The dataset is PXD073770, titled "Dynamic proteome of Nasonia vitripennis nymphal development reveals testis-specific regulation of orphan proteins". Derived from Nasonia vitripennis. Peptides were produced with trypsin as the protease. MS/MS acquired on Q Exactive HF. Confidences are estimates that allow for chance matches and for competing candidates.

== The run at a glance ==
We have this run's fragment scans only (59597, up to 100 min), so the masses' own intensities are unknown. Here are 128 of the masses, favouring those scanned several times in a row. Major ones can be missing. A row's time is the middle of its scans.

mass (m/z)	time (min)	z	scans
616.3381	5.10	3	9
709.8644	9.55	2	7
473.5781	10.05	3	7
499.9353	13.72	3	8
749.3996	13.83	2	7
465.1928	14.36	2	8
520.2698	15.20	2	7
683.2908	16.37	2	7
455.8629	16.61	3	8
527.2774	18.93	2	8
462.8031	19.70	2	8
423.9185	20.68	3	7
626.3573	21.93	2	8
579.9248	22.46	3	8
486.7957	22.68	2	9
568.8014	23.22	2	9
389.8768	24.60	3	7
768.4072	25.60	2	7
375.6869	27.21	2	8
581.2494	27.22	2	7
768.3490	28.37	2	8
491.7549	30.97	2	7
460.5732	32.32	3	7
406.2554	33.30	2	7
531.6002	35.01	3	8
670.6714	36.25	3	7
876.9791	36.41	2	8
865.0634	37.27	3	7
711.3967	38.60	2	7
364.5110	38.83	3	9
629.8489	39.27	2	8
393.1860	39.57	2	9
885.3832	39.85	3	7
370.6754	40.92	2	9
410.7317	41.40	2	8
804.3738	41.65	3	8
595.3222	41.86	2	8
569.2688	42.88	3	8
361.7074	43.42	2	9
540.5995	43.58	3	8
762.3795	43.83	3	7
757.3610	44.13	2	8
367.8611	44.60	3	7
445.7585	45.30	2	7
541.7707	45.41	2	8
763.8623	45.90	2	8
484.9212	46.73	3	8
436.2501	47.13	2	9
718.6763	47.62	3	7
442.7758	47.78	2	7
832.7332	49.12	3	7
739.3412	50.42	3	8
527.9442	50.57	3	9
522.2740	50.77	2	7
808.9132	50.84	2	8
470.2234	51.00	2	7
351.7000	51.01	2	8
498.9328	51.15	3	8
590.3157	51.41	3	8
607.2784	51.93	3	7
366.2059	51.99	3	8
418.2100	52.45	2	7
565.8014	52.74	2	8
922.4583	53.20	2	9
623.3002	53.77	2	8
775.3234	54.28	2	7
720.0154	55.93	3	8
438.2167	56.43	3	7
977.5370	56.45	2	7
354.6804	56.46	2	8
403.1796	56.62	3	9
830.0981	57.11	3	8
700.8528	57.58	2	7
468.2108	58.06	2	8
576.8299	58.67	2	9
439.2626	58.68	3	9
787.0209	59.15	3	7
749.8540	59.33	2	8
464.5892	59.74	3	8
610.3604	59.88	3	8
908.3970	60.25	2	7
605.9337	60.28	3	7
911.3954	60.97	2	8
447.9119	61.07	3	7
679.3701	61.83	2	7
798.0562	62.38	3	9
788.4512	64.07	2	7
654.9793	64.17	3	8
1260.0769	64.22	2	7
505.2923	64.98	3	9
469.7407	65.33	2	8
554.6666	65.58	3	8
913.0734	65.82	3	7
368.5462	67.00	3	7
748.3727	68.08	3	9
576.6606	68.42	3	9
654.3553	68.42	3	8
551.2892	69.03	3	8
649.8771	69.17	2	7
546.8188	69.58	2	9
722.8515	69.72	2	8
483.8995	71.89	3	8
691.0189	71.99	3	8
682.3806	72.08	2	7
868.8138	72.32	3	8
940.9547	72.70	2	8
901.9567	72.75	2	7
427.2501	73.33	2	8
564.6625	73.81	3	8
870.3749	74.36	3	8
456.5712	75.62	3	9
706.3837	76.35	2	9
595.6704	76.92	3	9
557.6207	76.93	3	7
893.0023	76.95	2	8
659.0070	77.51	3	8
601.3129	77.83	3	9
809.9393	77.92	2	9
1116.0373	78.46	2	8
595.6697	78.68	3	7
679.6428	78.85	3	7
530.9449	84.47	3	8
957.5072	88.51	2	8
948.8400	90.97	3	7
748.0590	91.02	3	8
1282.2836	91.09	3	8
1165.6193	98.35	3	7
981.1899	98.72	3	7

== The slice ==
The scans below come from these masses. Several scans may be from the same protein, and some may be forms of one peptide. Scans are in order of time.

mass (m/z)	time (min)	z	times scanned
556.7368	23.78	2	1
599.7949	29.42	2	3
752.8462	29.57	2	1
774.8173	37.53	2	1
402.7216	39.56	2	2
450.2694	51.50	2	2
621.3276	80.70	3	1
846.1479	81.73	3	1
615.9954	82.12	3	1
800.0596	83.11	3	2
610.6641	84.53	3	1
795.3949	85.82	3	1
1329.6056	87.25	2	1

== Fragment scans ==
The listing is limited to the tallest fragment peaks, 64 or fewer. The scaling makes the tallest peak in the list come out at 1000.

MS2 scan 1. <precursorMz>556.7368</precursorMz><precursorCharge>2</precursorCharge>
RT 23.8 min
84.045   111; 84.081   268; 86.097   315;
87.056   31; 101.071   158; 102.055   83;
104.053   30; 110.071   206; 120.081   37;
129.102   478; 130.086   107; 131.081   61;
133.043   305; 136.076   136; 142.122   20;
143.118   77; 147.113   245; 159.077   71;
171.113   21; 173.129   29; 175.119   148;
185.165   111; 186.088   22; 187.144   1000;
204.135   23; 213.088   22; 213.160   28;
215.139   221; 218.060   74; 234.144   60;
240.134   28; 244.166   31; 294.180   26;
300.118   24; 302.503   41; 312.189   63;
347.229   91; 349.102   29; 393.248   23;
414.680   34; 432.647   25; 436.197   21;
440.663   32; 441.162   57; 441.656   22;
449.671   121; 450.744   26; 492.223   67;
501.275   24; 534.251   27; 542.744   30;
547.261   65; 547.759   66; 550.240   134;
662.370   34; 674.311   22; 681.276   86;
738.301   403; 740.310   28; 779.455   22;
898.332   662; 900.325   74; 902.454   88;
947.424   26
Fragment ions: [(175.119, "y1"), (436.197, "y3"), (550.240, "y4"), (681.276, "y5"), (738.301, "y6"), (898.332, "y7"), (449.671, "y7^2+"), (215.139, "b2"), (440.663, "y7-18^2+"), (187.144, "a2"), (218.060, "internal C[Carbamidomethyl]G"), (349.102, "internal C[Carbamidomethyl]GM"), (86.097, "immonium L/I"), (87.056, "immonium N"), (104.053, "immonium M"), (133.043, "immonium C(cam)")]
Putative peptide: TLC[Carbamidomethyl]GMNTC[Carbamidomethyl]R (0.99)

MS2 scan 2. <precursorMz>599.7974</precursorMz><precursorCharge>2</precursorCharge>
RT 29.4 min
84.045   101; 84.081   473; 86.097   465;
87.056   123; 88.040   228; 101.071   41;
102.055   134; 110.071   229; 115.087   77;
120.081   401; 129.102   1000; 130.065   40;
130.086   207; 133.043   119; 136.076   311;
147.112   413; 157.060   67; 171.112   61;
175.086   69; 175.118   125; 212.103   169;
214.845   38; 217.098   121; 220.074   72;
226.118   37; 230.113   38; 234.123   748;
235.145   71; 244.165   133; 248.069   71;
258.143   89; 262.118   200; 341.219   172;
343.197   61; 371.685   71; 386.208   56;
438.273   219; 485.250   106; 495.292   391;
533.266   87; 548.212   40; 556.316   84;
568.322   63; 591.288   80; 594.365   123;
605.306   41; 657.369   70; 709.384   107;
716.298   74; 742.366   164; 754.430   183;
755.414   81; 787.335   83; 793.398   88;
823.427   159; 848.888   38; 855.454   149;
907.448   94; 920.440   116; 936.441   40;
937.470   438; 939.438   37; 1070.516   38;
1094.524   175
Fragment ions: [(147.112, "y1"), (244.165, "y2"), (341.219, "y3"), (438.273, "y4"), (495.292, "y5"), (594.365, "y6"), (709.384, "y7"), (823.427, "y8"), (937.470, "y9"), (262.118, "b2"), (129.102, "y1-18"), (130.086, "y1-17"), (920.440, "y9-17"), (87.056, "a1"), (234.123, "a2"), (591.288, "precursor-17^2+"), (84.081, "immonium K-17"), (88.040, "immonium D"), (120.081, "immonium F")]
Putative peptide: NFNNDVGPPPK (0.99)

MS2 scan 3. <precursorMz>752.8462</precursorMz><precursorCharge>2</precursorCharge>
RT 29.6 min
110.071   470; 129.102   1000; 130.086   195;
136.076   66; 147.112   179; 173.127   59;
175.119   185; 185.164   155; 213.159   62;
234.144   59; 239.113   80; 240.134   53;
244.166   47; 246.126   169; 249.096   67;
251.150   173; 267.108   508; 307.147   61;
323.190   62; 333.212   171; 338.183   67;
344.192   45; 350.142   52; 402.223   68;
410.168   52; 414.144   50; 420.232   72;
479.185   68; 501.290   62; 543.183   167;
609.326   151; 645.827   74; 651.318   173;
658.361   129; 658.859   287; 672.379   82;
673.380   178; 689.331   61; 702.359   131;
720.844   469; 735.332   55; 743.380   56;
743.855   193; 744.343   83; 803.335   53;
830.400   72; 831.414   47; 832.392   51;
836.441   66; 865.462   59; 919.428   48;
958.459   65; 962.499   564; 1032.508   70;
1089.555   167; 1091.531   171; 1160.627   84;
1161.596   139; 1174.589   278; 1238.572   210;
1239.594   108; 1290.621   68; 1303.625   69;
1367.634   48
Fragment ions: [(175.119, "y1"), (651.318, "y7"), (865.462, "y9"), (962.499, "y10"), (1091.531, "y11"), (1238.572, "y12"), (1367.634, "y13"), (267.108, "b2"), (414.144, "b3"), (543.183, "b4"), (735.332, "y8-17"), (1303.625, "y13-64"), (249.096, "b2-18"), (350.142, "b3-64"), (479.185, "b4-64"), (239.113, "a2"), (720.844, "precursor-64^2+"), (744.343, "precursor-17^2+"), (110.071, "immonium H")]
Putative peptide: HEM[Oxidation]EPITGGGFASR (0.99)

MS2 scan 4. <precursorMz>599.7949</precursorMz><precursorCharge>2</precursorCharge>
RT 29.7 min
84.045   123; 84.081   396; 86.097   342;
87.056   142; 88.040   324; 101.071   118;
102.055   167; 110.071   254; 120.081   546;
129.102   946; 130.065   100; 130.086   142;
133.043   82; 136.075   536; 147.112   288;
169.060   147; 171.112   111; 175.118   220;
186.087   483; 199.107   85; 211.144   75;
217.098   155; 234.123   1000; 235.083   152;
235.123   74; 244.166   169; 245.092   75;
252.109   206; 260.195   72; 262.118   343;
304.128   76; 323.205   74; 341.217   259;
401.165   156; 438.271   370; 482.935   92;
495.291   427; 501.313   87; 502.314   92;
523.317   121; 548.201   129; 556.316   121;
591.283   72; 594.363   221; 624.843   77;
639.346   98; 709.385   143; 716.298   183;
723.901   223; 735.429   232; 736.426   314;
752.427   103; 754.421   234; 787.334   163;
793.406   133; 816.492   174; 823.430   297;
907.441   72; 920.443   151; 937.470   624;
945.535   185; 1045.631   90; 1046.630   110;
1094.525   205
Same precursor as scan 2 and at about the same time. Recurring here: that scan's y2, y3, y4, y5, y6, y7, y8 and y9.
Fragment ions: [(147.112, "y1"), (244.166, "y2"), (341.217, "y3"), (438.271, "y4"), (495.291, "y5"), (594.363, "y6"), (709.385, "y7"), (823.430, "y8"), (937.470, "y9"), (262.118, "b2"), (129.102, "y1-18"), (130.086, "y1-17"), (323.205, "y3-18"), (920.443, "y9-17"), (245.092, "b2-17"), (87.056, "a1"), (234.123, "a2"), (591.283, "precursor-17^2+"), (84.081, "immonium K-17"), (88.040, "immonium D"), (120.081, "immonium F")]
Putative peptide: NFNNDVGPPPK (0.99)

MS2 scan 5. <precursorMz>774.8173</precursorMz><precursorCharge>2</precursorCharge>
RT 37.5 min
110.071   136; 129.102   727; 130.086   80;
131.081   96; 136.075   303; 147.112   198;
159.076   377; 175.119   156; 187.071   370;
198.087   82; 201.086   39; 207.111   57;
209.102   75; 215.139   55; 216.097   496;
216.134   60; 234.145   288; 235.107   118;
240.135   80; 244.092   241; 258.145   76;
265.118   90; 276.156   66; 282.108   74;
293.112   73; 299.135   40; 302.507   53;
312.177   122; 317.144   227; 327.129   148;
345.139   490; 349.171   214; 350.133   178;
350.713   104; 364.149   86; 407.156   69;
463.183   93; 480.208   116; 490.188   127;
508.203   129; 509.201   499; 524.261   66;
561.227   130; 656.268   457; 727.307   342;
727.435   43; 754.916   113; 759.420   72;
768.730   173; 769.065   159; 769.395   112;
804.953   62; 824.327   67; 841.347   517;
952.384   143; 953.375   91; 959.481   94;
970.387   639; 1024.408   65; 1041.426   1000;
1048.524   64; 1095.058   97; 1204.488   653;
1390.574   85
Fragment ions: [(147.112, "y1"), (234.145, "y2"), (349.171, "y3"), (509.201, "y4"), (656.268, "y5"), (727.307, "y6"), (841.347, "y7"), (970.387, "y8"), (1041.426, "y9"), (1204.488, "y10"), (159.076, "b2"), (216.097, "b3"), (345.139, "b4"), (508.203, "b5"), (129.102, "y1-18"), (130.086, "y1-17"), (216.134, "y2-18"), (824.327, "y7-17"), (952.384, "y8-18"), (1024.408, "y9-17"), (198.087, "b3-18"), (327.129, "b4-18"), (490.188, "b5-18"), (561.227, "b6-18"), (131.081, "a2"), (317.144, "a4"), (480.208, "a5"), (187.071, "internal GE"), (201.086, "internal AE"), (207.111, "internal YA-28"), (235.107, "internal YA"), (244.092, "internal EN"), (265.118, "internal EY-28"), (293.112, "internal EY"), (350.133, "internal GEY"), (364.149, "internal EYA"), (407.156, "internal GGEY"), (136.075, "immonium Y")]
Putative peptide: TGGEYAENAFC[Carbamidomethyl]DSK (0.99)

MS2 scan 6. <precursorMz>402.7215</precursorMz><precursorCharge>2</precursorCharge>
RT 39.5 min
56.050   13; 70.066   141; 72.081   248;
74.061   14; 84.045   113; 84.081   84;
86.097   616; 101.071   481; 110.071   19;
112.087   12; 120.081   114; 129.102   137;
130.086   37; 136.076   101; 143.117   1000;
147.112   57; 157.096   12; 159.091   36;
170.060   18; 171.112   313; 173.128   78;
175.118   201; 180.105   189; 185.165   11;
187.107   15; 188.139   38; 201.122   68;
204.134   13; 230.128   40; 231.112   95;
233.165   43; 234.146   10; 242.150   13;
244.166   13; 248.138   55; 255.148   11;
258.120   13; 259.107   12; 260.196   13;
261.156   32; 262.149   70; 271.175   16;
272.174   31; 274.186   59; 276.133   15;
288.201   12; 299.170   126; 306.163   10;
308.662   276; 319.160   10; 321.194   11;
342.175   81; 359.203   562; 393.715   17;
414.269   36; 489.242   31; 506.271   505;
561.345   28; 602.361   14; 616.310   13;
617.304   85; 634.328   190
Fragment ions: no assignments
Putative peptide: not identified

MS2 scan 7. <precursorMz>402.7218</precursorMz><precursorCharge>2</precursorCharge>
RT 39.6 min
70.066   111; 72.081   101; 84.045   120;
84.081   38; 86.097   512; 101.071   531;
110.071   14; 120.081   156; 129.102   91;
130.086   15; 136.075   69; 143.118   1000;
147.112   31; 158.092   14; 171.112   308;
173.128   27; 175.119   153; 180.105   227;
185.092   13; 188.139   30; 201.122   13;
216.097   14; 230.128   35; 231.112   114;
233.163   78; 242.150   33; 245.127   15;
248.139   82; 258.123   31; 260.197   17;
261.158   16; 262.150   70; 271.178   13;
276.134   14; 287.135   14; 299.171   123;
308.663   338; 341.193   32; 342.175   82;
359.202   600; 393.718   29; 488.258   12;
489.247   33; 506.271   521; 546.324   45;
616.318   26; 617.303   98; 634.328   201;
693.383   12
Fragment ions: [(175.119, "y1"), (262.150, "y2"), (359.202, "y3"), (634.328, "y5"), (171.112, "b2"), (158.092, "y1-17"), (245.127, "y2-17"), (341.193, "y3-18"), (342.175, "y3-17"), (616.318, "y5-18"), (617.303, "y5-17"), (308.663, "y5-18^2+"), (143.118, "a2"), (393.718, "precursor-18^2+"), (185.092, "internal PS"), (276.134, "internal KM[Oxidation]"), (70.066, "immonium P"), (84.081, "immonium K-17"), (86.097, "immonium L/I")]
Putative peptide: LGKM[Oxidation]PSR (0.40)

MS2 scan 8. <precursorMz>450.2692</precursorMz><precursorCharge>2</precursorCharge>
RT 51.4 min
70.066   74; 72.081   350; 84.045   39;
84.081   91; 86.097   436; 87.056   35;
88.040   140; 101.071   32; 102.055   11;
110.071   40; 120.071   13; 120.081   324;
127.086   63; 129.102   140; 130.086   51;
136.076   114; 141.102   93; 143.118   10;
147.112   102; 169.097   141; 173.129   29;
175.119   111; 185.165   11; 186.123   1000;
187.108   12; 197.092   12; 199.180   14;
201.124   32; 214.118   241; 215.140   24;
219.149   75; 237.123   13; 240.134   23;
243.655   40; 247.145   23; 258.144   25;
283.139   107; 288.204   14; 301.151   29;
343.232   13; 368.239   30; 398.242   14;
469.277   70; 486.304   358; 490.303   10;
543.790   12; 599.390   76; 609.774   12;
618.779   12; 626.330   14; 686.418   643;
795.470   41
Fragment ions: [(175.119, "y1"), (288.204, "y2"), (486.304, "y4"), (243.655, "y4^2+"), (599.390, "y5"), (686.418, "y6"), (214.118, "b2"), (301.151, "b3"), (469.277, "y4-17"), (197.092, "b2-17"), (283.139, "b3-18"), (87.056, "a1"), (186.123, "a2"), (169.097, "internal VS-18"), (173.129, "internal SL-28"), (187.108, "internal VS"), (201.124, "internal SL"), (215.140, "internal TL"), (70.066, "immonium P"), (72.081, "immonium V"), (86.097, "immonium L/I")]
Putative peptide: NVSLPTLR (0.99)

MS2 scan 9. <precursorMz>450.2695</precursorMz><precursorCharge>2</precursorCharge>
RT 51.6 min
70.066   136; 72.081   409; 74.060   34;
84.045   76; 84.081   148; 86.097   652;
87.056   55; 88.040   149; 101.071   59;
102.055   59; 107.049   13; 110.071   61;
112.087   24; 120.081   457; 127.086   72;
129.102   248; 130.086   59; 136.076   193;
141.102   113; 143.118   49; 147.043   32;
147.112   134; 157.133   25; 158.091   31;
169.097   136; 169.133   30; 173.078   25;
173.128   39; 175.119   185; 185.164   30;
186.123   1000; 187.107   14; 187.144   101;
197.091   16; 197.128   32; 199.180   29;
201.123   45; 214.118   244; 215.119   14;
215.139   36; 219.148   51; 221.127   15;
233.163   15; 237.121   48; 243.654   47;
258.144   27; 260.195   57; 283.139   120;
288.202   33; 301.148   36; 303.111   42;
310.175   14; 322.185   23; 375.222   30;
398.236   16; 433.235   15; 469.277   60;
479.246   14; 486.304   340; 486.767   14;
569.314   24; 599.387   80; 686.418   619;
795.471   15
Same precursor as scan 8 and at about the same time. Recurring here: scan 8's b2, b3, y1, y2, y4, y4^2+, y5 and y6.
Fragment ions: [(175.119, "y1"), (288.202, "y2"), (486.304, "y4"), (243.654, "y4^2+"), (599.387, "y5"), (686.418, "y6"), (214.118, "b2"), (301.148, "b3"), (158.091, "y1-17"), (469.277, "y4-17"), (197.091, "b2-17"), (283.139, "b3-18"), (87.056, "a1"), (186.123, "a2"), (169.097, "internal VS-18"), (173.128, "internal SL-28"), (187.107, "internal VS"), (187.144, "internal TL-28"), (197.128, "internal TL-18"), (201.123, "internal SL"), (215.139, "internal TL"), (70.066, "immonium P"), (72.081, "immonium V"), (74.060, "immonium T"), (86.097, "immonium L/I"), (112.087, "immonium R-17")]
Putative peptide: NVSLPTLR (0.99)

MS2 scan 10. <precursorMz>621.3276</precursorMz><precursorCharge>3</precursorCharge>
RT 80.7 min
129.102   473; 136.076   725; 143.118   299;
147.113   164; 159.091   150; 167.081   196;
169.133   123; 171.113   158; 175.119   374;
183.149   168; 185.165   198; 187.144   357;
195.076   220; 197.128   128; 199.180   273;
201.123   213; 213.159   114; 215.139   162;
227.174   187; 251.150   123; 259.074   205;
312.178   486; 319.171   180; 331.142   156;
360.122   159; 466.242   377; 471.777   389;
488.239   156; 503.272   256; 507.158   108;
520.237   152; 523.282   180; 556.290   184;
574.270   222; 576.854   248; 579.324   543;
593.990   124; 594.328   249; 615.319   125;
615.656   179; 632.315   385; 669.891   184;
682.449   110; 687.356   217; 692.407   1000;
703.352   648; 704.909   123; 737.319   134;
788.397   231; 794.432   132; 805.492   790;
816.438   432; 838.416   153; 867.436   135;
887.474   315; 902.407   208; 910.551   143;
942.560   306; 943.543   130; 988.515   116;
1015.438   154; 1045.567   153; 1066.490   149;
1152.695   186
Fragment ions: [(175.119, "y1"), (319.171, "y3"), (466.242, "y4"), (579.324, "y5"), (692.407, "y6"), (805.492, "y7"), (942.560, "y8"), (471.777, "y8^2+"), (1152.695, "y10"), (576.854, "y10^2+"), (669.891, "y12^2+"), (259.074, "b2-17"), (360.122, "b3-17"), (507.158, "b4-17"), (902.407, "b8-18"), (520.237, "b9-18^2+"), (615.319, "precursor-18^3+"), (615.656, "precursor-17^3+")]
Putative peptide: QM[Oxidation]TM[Oxidation]VSPLHLLLFGSR (0.99)
Probable co-eluting peptide: AVC[Carbamidomethyl]MLSNTTAIAEAWAR/3 at m/z 622.31, with b2 171.113, b3 331.142, y4 503.272, y5 632.315, y6 703.352, y7 816.438, y8 887.474, y9 988.515

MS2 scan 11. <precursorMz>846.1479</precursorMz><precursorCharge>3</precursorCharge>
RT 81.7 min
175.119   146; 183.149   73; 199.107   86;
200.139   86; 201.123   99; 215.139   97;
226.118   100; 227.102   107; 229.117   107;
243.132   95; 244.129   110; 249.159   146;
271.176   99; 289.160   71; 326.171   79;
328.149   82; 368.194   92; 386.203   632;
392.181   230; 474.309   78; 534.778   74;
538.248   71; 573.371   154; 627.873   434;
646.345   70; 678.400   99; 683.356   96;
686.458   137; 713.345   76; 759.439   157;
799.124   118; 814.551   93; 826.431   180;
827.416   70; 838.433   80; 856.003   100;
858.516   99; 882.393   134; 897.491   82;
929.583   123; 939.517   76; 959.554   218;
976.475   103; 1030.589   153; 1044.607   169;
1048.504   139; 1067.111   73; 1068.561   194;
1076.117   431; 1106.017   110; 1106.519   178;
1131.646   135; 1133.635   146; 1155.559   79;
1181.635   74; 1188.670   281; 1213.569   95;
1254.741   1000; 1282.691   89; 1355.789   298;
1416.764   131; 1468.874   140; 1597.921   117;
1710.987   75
Fragment ions: [(175.119, "y1"), (474.309, "y4"), (573.371, "y5"), (686.458, "y6"), (814.551, "y7"), (929.583, "y8"), (1044.607, "y9"), (1254.741, "y11"), (627.873, "y11^2+"), (1355.789, "y12"), (678.400, "y12^2+"), (1468.874, "y13"), (1597.921, "y14"), (1710.987, "y15"), (856.003, "y15^2+"), (1076.117, "y19^2+"), (1133.635, "y20^2+"), (271.176, "b3"), (386.203, "b4"), (713.345, "b7"), (826.431, "b8"), (939.517, "b9"), (1068.561, "b10"), (534.778, "b10^2+"), (1181.635, "b11"), (1282.691, "b12"), (1067.111, "y19-18^2+"), (1188.670, "y21-18^2+"), (368.194, "b4-18"), (199.107, "internal TP"), (200.139, "internal AK"), (201.123, "internal SL"), (215.139, "internal TI"), (227.102, "internal PE"), (229.117, "internal LD"), (243.132, "internal LE"), (244.129, "internal KD"), (326.171, "internal PLD"), (328.149, "internal PET"), (683.356, "internal PETILE")]
Putative peptide: AAKDPETILELTPLDDKIVSLVR (0.99)
Probable co-eluting peptide: YLDLGTATVLETQLR/2 at m/z 846.96, with b3 392.181, y6 759.439, y8 959.554, y9 1030.589, y13 1416.764

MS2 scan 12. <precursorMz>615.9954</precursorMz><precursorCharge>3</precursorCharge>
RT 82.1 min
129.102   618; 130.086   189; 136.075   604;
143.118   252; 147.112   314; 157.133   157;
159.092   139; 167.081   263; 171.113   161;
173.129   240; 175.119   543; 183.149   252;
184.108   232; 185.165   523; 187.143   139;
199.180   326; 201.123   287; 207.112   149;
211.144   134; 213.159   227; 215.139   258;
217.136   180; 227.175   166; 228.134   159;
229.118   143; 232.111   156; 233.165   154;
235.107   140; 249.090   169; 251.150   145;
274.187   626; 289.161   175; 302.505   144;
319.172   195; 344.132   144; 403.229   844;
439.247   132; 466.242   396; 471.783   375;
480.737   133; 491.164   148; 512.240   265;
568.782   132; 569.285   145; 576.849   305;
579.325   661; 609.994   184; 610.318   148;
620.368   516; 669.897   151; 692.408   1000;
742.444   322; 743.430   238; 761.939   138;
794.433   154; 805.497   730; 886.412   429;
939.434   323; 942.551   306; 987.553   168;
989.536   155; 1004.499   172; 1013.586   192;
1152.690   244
Relative to scan 10, the neutral mass is about 16.00 Da lighter. Recurring here: that scan's y5, y6, y7, y8, y8^2+, y10, y10^2+ and y12^2+.
Fragment ions: [(175.119, "y1"), (319.172, "y3"), (466.242, "y4"), (579.325, "y5"), (692.408, "y6"), (805.497, "y7"), (942.551, "y8"), (471.783, "y8^2+"), (1152.690, "y10"), (576.849, "y10^2+"), (620.368, "y11^2+"), (669.897, "y12^2+"), (344.132, "b3-17"), (491.164, "b4-17"), (886.412, "b8-18"), (512.240, "b9-18^2+"), (568.782, "b10-18^2+"), (232.111, "a2"), (609.994, "precursor-18^3+"), (610.318, "precursor-17^3+"), (183.149, "internal PL-28"), (199.180, "internal LL-28"), (211.144, "internal PL"), (227.175, "internal LL"), (249.090, "internal TM[Oxidation]"), (251.150, "internal LH"), (569.285, "b10-18^2+ isotope")]
Putative peptide: QMTM[Oxidation]VSPLHLLLFGSR (0.90) / QM[Oxidation]TMVSPLHLLLFGSR (0.05)

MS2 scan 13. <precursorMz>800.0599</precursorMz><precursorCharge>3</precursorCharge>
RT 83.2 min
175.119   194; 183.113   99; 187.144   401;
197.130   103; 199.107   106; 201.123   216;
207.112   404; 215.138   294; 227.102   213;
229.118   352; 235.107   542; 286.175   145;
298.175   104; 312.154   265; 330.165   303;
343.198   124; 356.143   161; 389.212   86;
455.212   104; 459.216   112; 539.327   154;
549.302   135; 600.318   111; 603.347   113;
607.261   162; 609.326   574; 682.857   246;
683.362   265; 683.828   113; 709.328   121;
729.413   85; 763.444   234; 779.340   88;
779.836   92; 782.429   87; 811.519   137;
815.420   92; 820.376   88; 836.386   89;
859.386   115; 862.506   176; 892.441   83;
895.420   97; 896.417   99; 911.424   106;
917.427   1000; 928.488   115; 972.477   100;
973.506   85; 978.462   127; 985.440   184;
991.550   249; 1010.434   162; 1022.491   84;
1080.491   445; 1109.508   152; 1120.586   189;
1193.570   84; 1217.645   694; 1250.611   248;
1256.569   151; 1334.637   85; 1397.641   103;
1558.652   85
Fragment ions: [(607.261, "y4"), (820.376, "y6"), (917.427, "y7"), (459.216, "y7^2+"), (1080.491, "y8"), (1193.570, "y9"), (1250.611, "y10"), (1397.641, "y11"), (779.340, "y12^2+"), (978.462, "y16^2+"), (229.118, "b2"), (330.165, "b3"), (312.154, "b3-18"), (201.123, "a2"), (286.175, "internal ITA"), (779.836, "y12^2+ isotope")]
Putative peptide: LDTITALLC[Carbamidomethyl]M[Oxidation]GLYPNVC[Carbamidomethyl]YHK (0.99)

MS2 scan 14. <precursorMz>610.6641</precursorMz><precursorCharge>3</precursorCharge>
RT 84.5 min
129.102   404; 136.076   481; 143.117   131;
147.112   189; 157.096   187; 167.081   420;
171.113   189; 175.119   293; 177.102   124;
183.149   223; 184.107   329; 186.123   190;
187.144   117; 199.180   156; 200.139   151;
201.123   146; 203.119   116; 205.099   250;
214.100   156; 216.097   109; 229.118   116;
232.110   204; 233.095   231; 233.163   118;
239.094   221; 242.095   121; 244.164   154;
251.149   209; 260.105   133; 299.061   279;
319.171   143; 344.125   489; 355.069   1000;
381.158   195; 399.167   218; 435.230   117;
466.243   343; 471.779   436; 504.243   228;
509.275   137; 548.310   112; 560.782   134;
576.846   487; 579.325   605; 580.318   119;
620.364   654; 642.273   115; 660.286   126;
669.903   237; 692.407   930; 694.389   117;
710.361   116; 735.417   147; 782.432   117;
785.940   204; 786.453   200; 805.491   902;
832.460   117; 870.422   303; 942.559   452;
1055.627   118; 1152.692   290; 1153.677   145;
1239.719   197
Compared with scan 12, the neutral mass is about 15.99 Da lighter. Shared peaks include scan 12's y6, y7, y8, y8^2+, y10, y10^2+, y11^2+ and y12^2+.
Fragment ions: [(175.119, "y1"), (319.171, "y3"), (466.243, "y4"), (579.325, "y5"), (692.407, "y6"), (805.491, "y7"), (942.559, "y8"), (471.779, "y8^2+"), (1055.627, "y9"), (1152.692, "y10"), (576.846, "y10^2+"), (1239.719, "y11"), (620.364, "y11^2+"), (669.903, "y12^2+"), (735.417, "y13^2+"), (785.940, "y14^2+"), (260.105, "b2"), (242.095, "b2-18"), (344.125, "b3-17"), (660.286, "b6-18"), (870.422, "b8-18"), (504.243, "b9-18^2+"), (560.782, "b10-18^2+"), (232.110, "a2"), (177.102, "internal FG-28"), (205.099, "internal FG"), (233.095, "internal MT"), (251.149, "internal LH")]
Putative peptide: QMTMVSPLHLLLFGSR (0.99)

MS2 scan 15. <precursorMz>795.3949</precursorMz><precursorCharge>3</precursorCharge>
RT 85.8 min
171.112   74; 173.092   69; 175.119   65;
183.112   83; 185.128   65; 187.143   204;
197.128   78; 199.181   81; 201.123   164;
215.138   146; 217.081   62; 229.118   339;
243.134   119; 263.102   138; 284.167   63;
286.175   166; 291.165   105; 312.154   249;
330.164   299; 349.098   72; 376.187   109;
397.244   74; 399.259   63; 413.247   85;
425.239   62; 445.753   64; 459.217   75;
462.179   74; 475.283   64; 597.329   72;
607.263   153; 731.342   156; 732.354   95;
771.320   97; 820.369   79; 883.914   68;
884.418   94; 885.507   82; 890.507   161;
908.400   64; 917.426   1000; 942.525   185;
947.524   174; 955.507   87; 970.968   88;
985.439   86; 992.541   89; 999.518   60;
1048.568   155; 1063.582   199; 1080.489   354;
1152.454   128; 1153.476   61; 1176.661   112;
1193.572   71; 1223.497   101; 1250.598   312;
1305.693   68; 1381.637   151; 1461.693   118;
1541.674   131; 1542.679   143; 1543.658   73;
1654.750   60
Fragment ions: [(284.167, "y2"), (607.263, "y4"), (820.369, "y6"), (917.426, "y7"), (459.217, "y7^2+"), (1080.489, "y8"), (1193.572, "y9"), (1250.598, "y10"), (1381.637, "y11"), (1541.674, "y12"), (1654.750, "y13"), (884.418, "y14^2+"), (229.118, "b2"), (330.164, "b3"), (312.154, "b3-18"), (425.239, "b4-18"), (201.123, "a2"), (171.112, "internal GL"), (173.092, "internal TA"), (185.128, "internal AL"), (187.143, "internal TI-28"), (197.128, "internal TI-18"), (215.138, "internal TI"), (217.081, "internal DT"), (286.175, "internal ITA"), (349.098, "internal C[Carbamidomethyl]MG"), (399.259, "internal ITAL"), (462.179, "internal LC[Carbamidomethyl]MG"), (771.320, "internal PNVC[Carbamidomethyl]YH"), (1542.679, "y12 isotope")]
Putative peptide: LDTITALLC[Carbamidomethyl]MGLYPNVC[Carbamidomethyl]YHK with an M+2 precursor (0.99)

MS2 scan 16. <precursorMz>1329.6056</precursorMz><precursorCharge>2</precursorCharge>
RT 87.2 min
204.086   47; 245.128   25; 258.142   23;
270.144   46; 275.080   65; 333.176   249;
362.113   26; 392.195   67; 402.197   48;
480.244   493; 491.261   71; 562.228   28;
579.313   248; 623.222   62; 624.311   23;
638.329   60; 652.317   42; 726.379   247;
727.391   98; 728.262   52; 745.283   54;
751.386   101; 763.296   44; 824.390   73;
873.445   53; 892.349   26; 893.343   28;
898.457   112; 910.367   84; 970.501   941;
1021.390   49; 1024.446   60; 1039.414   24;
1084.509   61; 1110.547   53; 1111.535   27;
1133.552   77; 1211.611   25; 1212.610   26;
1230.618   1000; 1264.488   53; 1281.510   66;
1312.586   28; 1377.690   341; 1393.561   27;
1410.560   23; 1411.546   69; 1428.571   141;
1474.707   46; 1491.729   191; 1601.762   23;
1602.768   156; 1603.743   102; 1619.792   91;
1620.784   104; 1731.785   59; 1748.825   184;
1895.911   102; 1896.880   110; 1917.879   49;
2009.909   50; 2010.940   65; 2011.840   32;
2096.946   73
Fragment ions: [(333.176, "y3"), (480.244, "y4"), (579.313, "y5"), (726.379, "y6"), (873.445, "y7"), (970.501, "y8"), (1133.552, "y9"), (1230.618, "y10"), (1377.690, "y11"), (1491.729, "y12"), (1619.792, "y13"), (1748.825, "y14"), (1895.911, "y15"), (2009.909, "y16"), (2096.946, "y17"), (402.197, "b4"), (562.228, "b5"), (763.296, "b7"), (910.367, "b8"), (1039.414, "b9"), (1281.510, "b11"), (1428.571, "b12"), (258.142, "y2-18"), (1212.610, "y10-18"), (1474.707, "y12-17"), (1601.762, "y13-18"), (1602.768, "y13-17"), (1731.785, "y14-17"), (270.144, "b3-18"), (745.283, "b7-18"), (892.349, "b8-18"), (893.343, "b8-17"), (1021.390, "b9-18"), (1264.488, "b11-17"), (1410.560, "b12-18"), (1411.546, "b12-17"), (245.128, "internal FP"), (275.080, "internal NC[Carbamidomethyl]"), (362.113, "internal NC[Carbamidomethyl]S"), (392.195, "internal PFF"), (491.261, "internal PFFV"), (638.329, "internal PFFVF"), (1620.784, "y13 isotope")]
Putative peptide: TSVNC[Carbamidomethyl]SNFEQNFPYPFFVFGEK (0.99)

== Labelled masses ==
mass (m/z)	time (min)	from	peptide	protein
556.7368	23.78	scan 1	TLC[Carbamidomethyl]GMNTC[Carbamidomethyl]R	RNA helicase (A0A7M7GA21)
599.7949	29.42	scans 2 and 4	NFNNDVGPPPK	RNA helicase (A0A7M7GA21)
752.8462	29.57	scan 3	HEM[Oxidation]EPITGGGFASR	RNA helicase (A0A7M7GA21)
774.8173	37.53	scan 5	TGGEYAENAFC[Carbamidomethyl]DSK	RNA helicase (A0A7M7GA21)
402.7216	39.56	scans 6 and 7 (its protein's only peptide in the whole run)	LGKM[Oxidation]PSR (only a guess)	Unconventional myosin-XVIIIa (A0A7M7H6A5), if the peptide is right (rests on one peptide)
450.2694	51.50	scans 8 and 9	NVSLPTLR	RNA helicase (A0A7M7GA21)
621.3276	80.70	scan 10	QM[Oxidation]TM[Oxidation]VSPLHLLLFGSR	RNA helicase (A0A7M7GA21)
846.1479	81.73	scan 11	AAKDPETILELTPLDDKIVSLVR	RNA helicase (A0A7M7GA21)
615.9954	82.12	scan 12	QMTM[Oxidation]VSPLHLLLFGSR (site uncertain)	RNA helicase (A0A7M7GA21)
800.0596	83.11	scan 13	LDTITALLC[Carbamidomethyl]M[Oxidation]GLYPNVC[Carbamidomethyl]YHK	RNA helicase (A0A7M7GA21)
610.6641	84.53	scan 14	QMTMVSPLHLLLFGSR	RNA helicase (A0A7M7GA21)
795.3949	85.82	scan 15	LDTITALLC[Carbamidomethyl]MGLYPNVC[Carbamidomethyl]YHK with an M+2 precursor	RNA helicase (A0A7M7GA21)
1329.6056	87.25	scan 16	TSVNC[Carbamidomethyl]SNFEQNFPYPFFVFGEK	RNA helicase (A0A7M7GA21)

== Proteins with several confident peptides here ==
- Scans 1, 2, 3, 4, 5, 8, 9, 10, 11, 12, 13, 14, 15 and 16: 9 peptides of RNA helicase (A0A7M7GA21). These scans cover residues 938-959, 997-1016, 1034-1055, 1065-1080, 1121-1166 and 1181-1191 of its 1259 residues.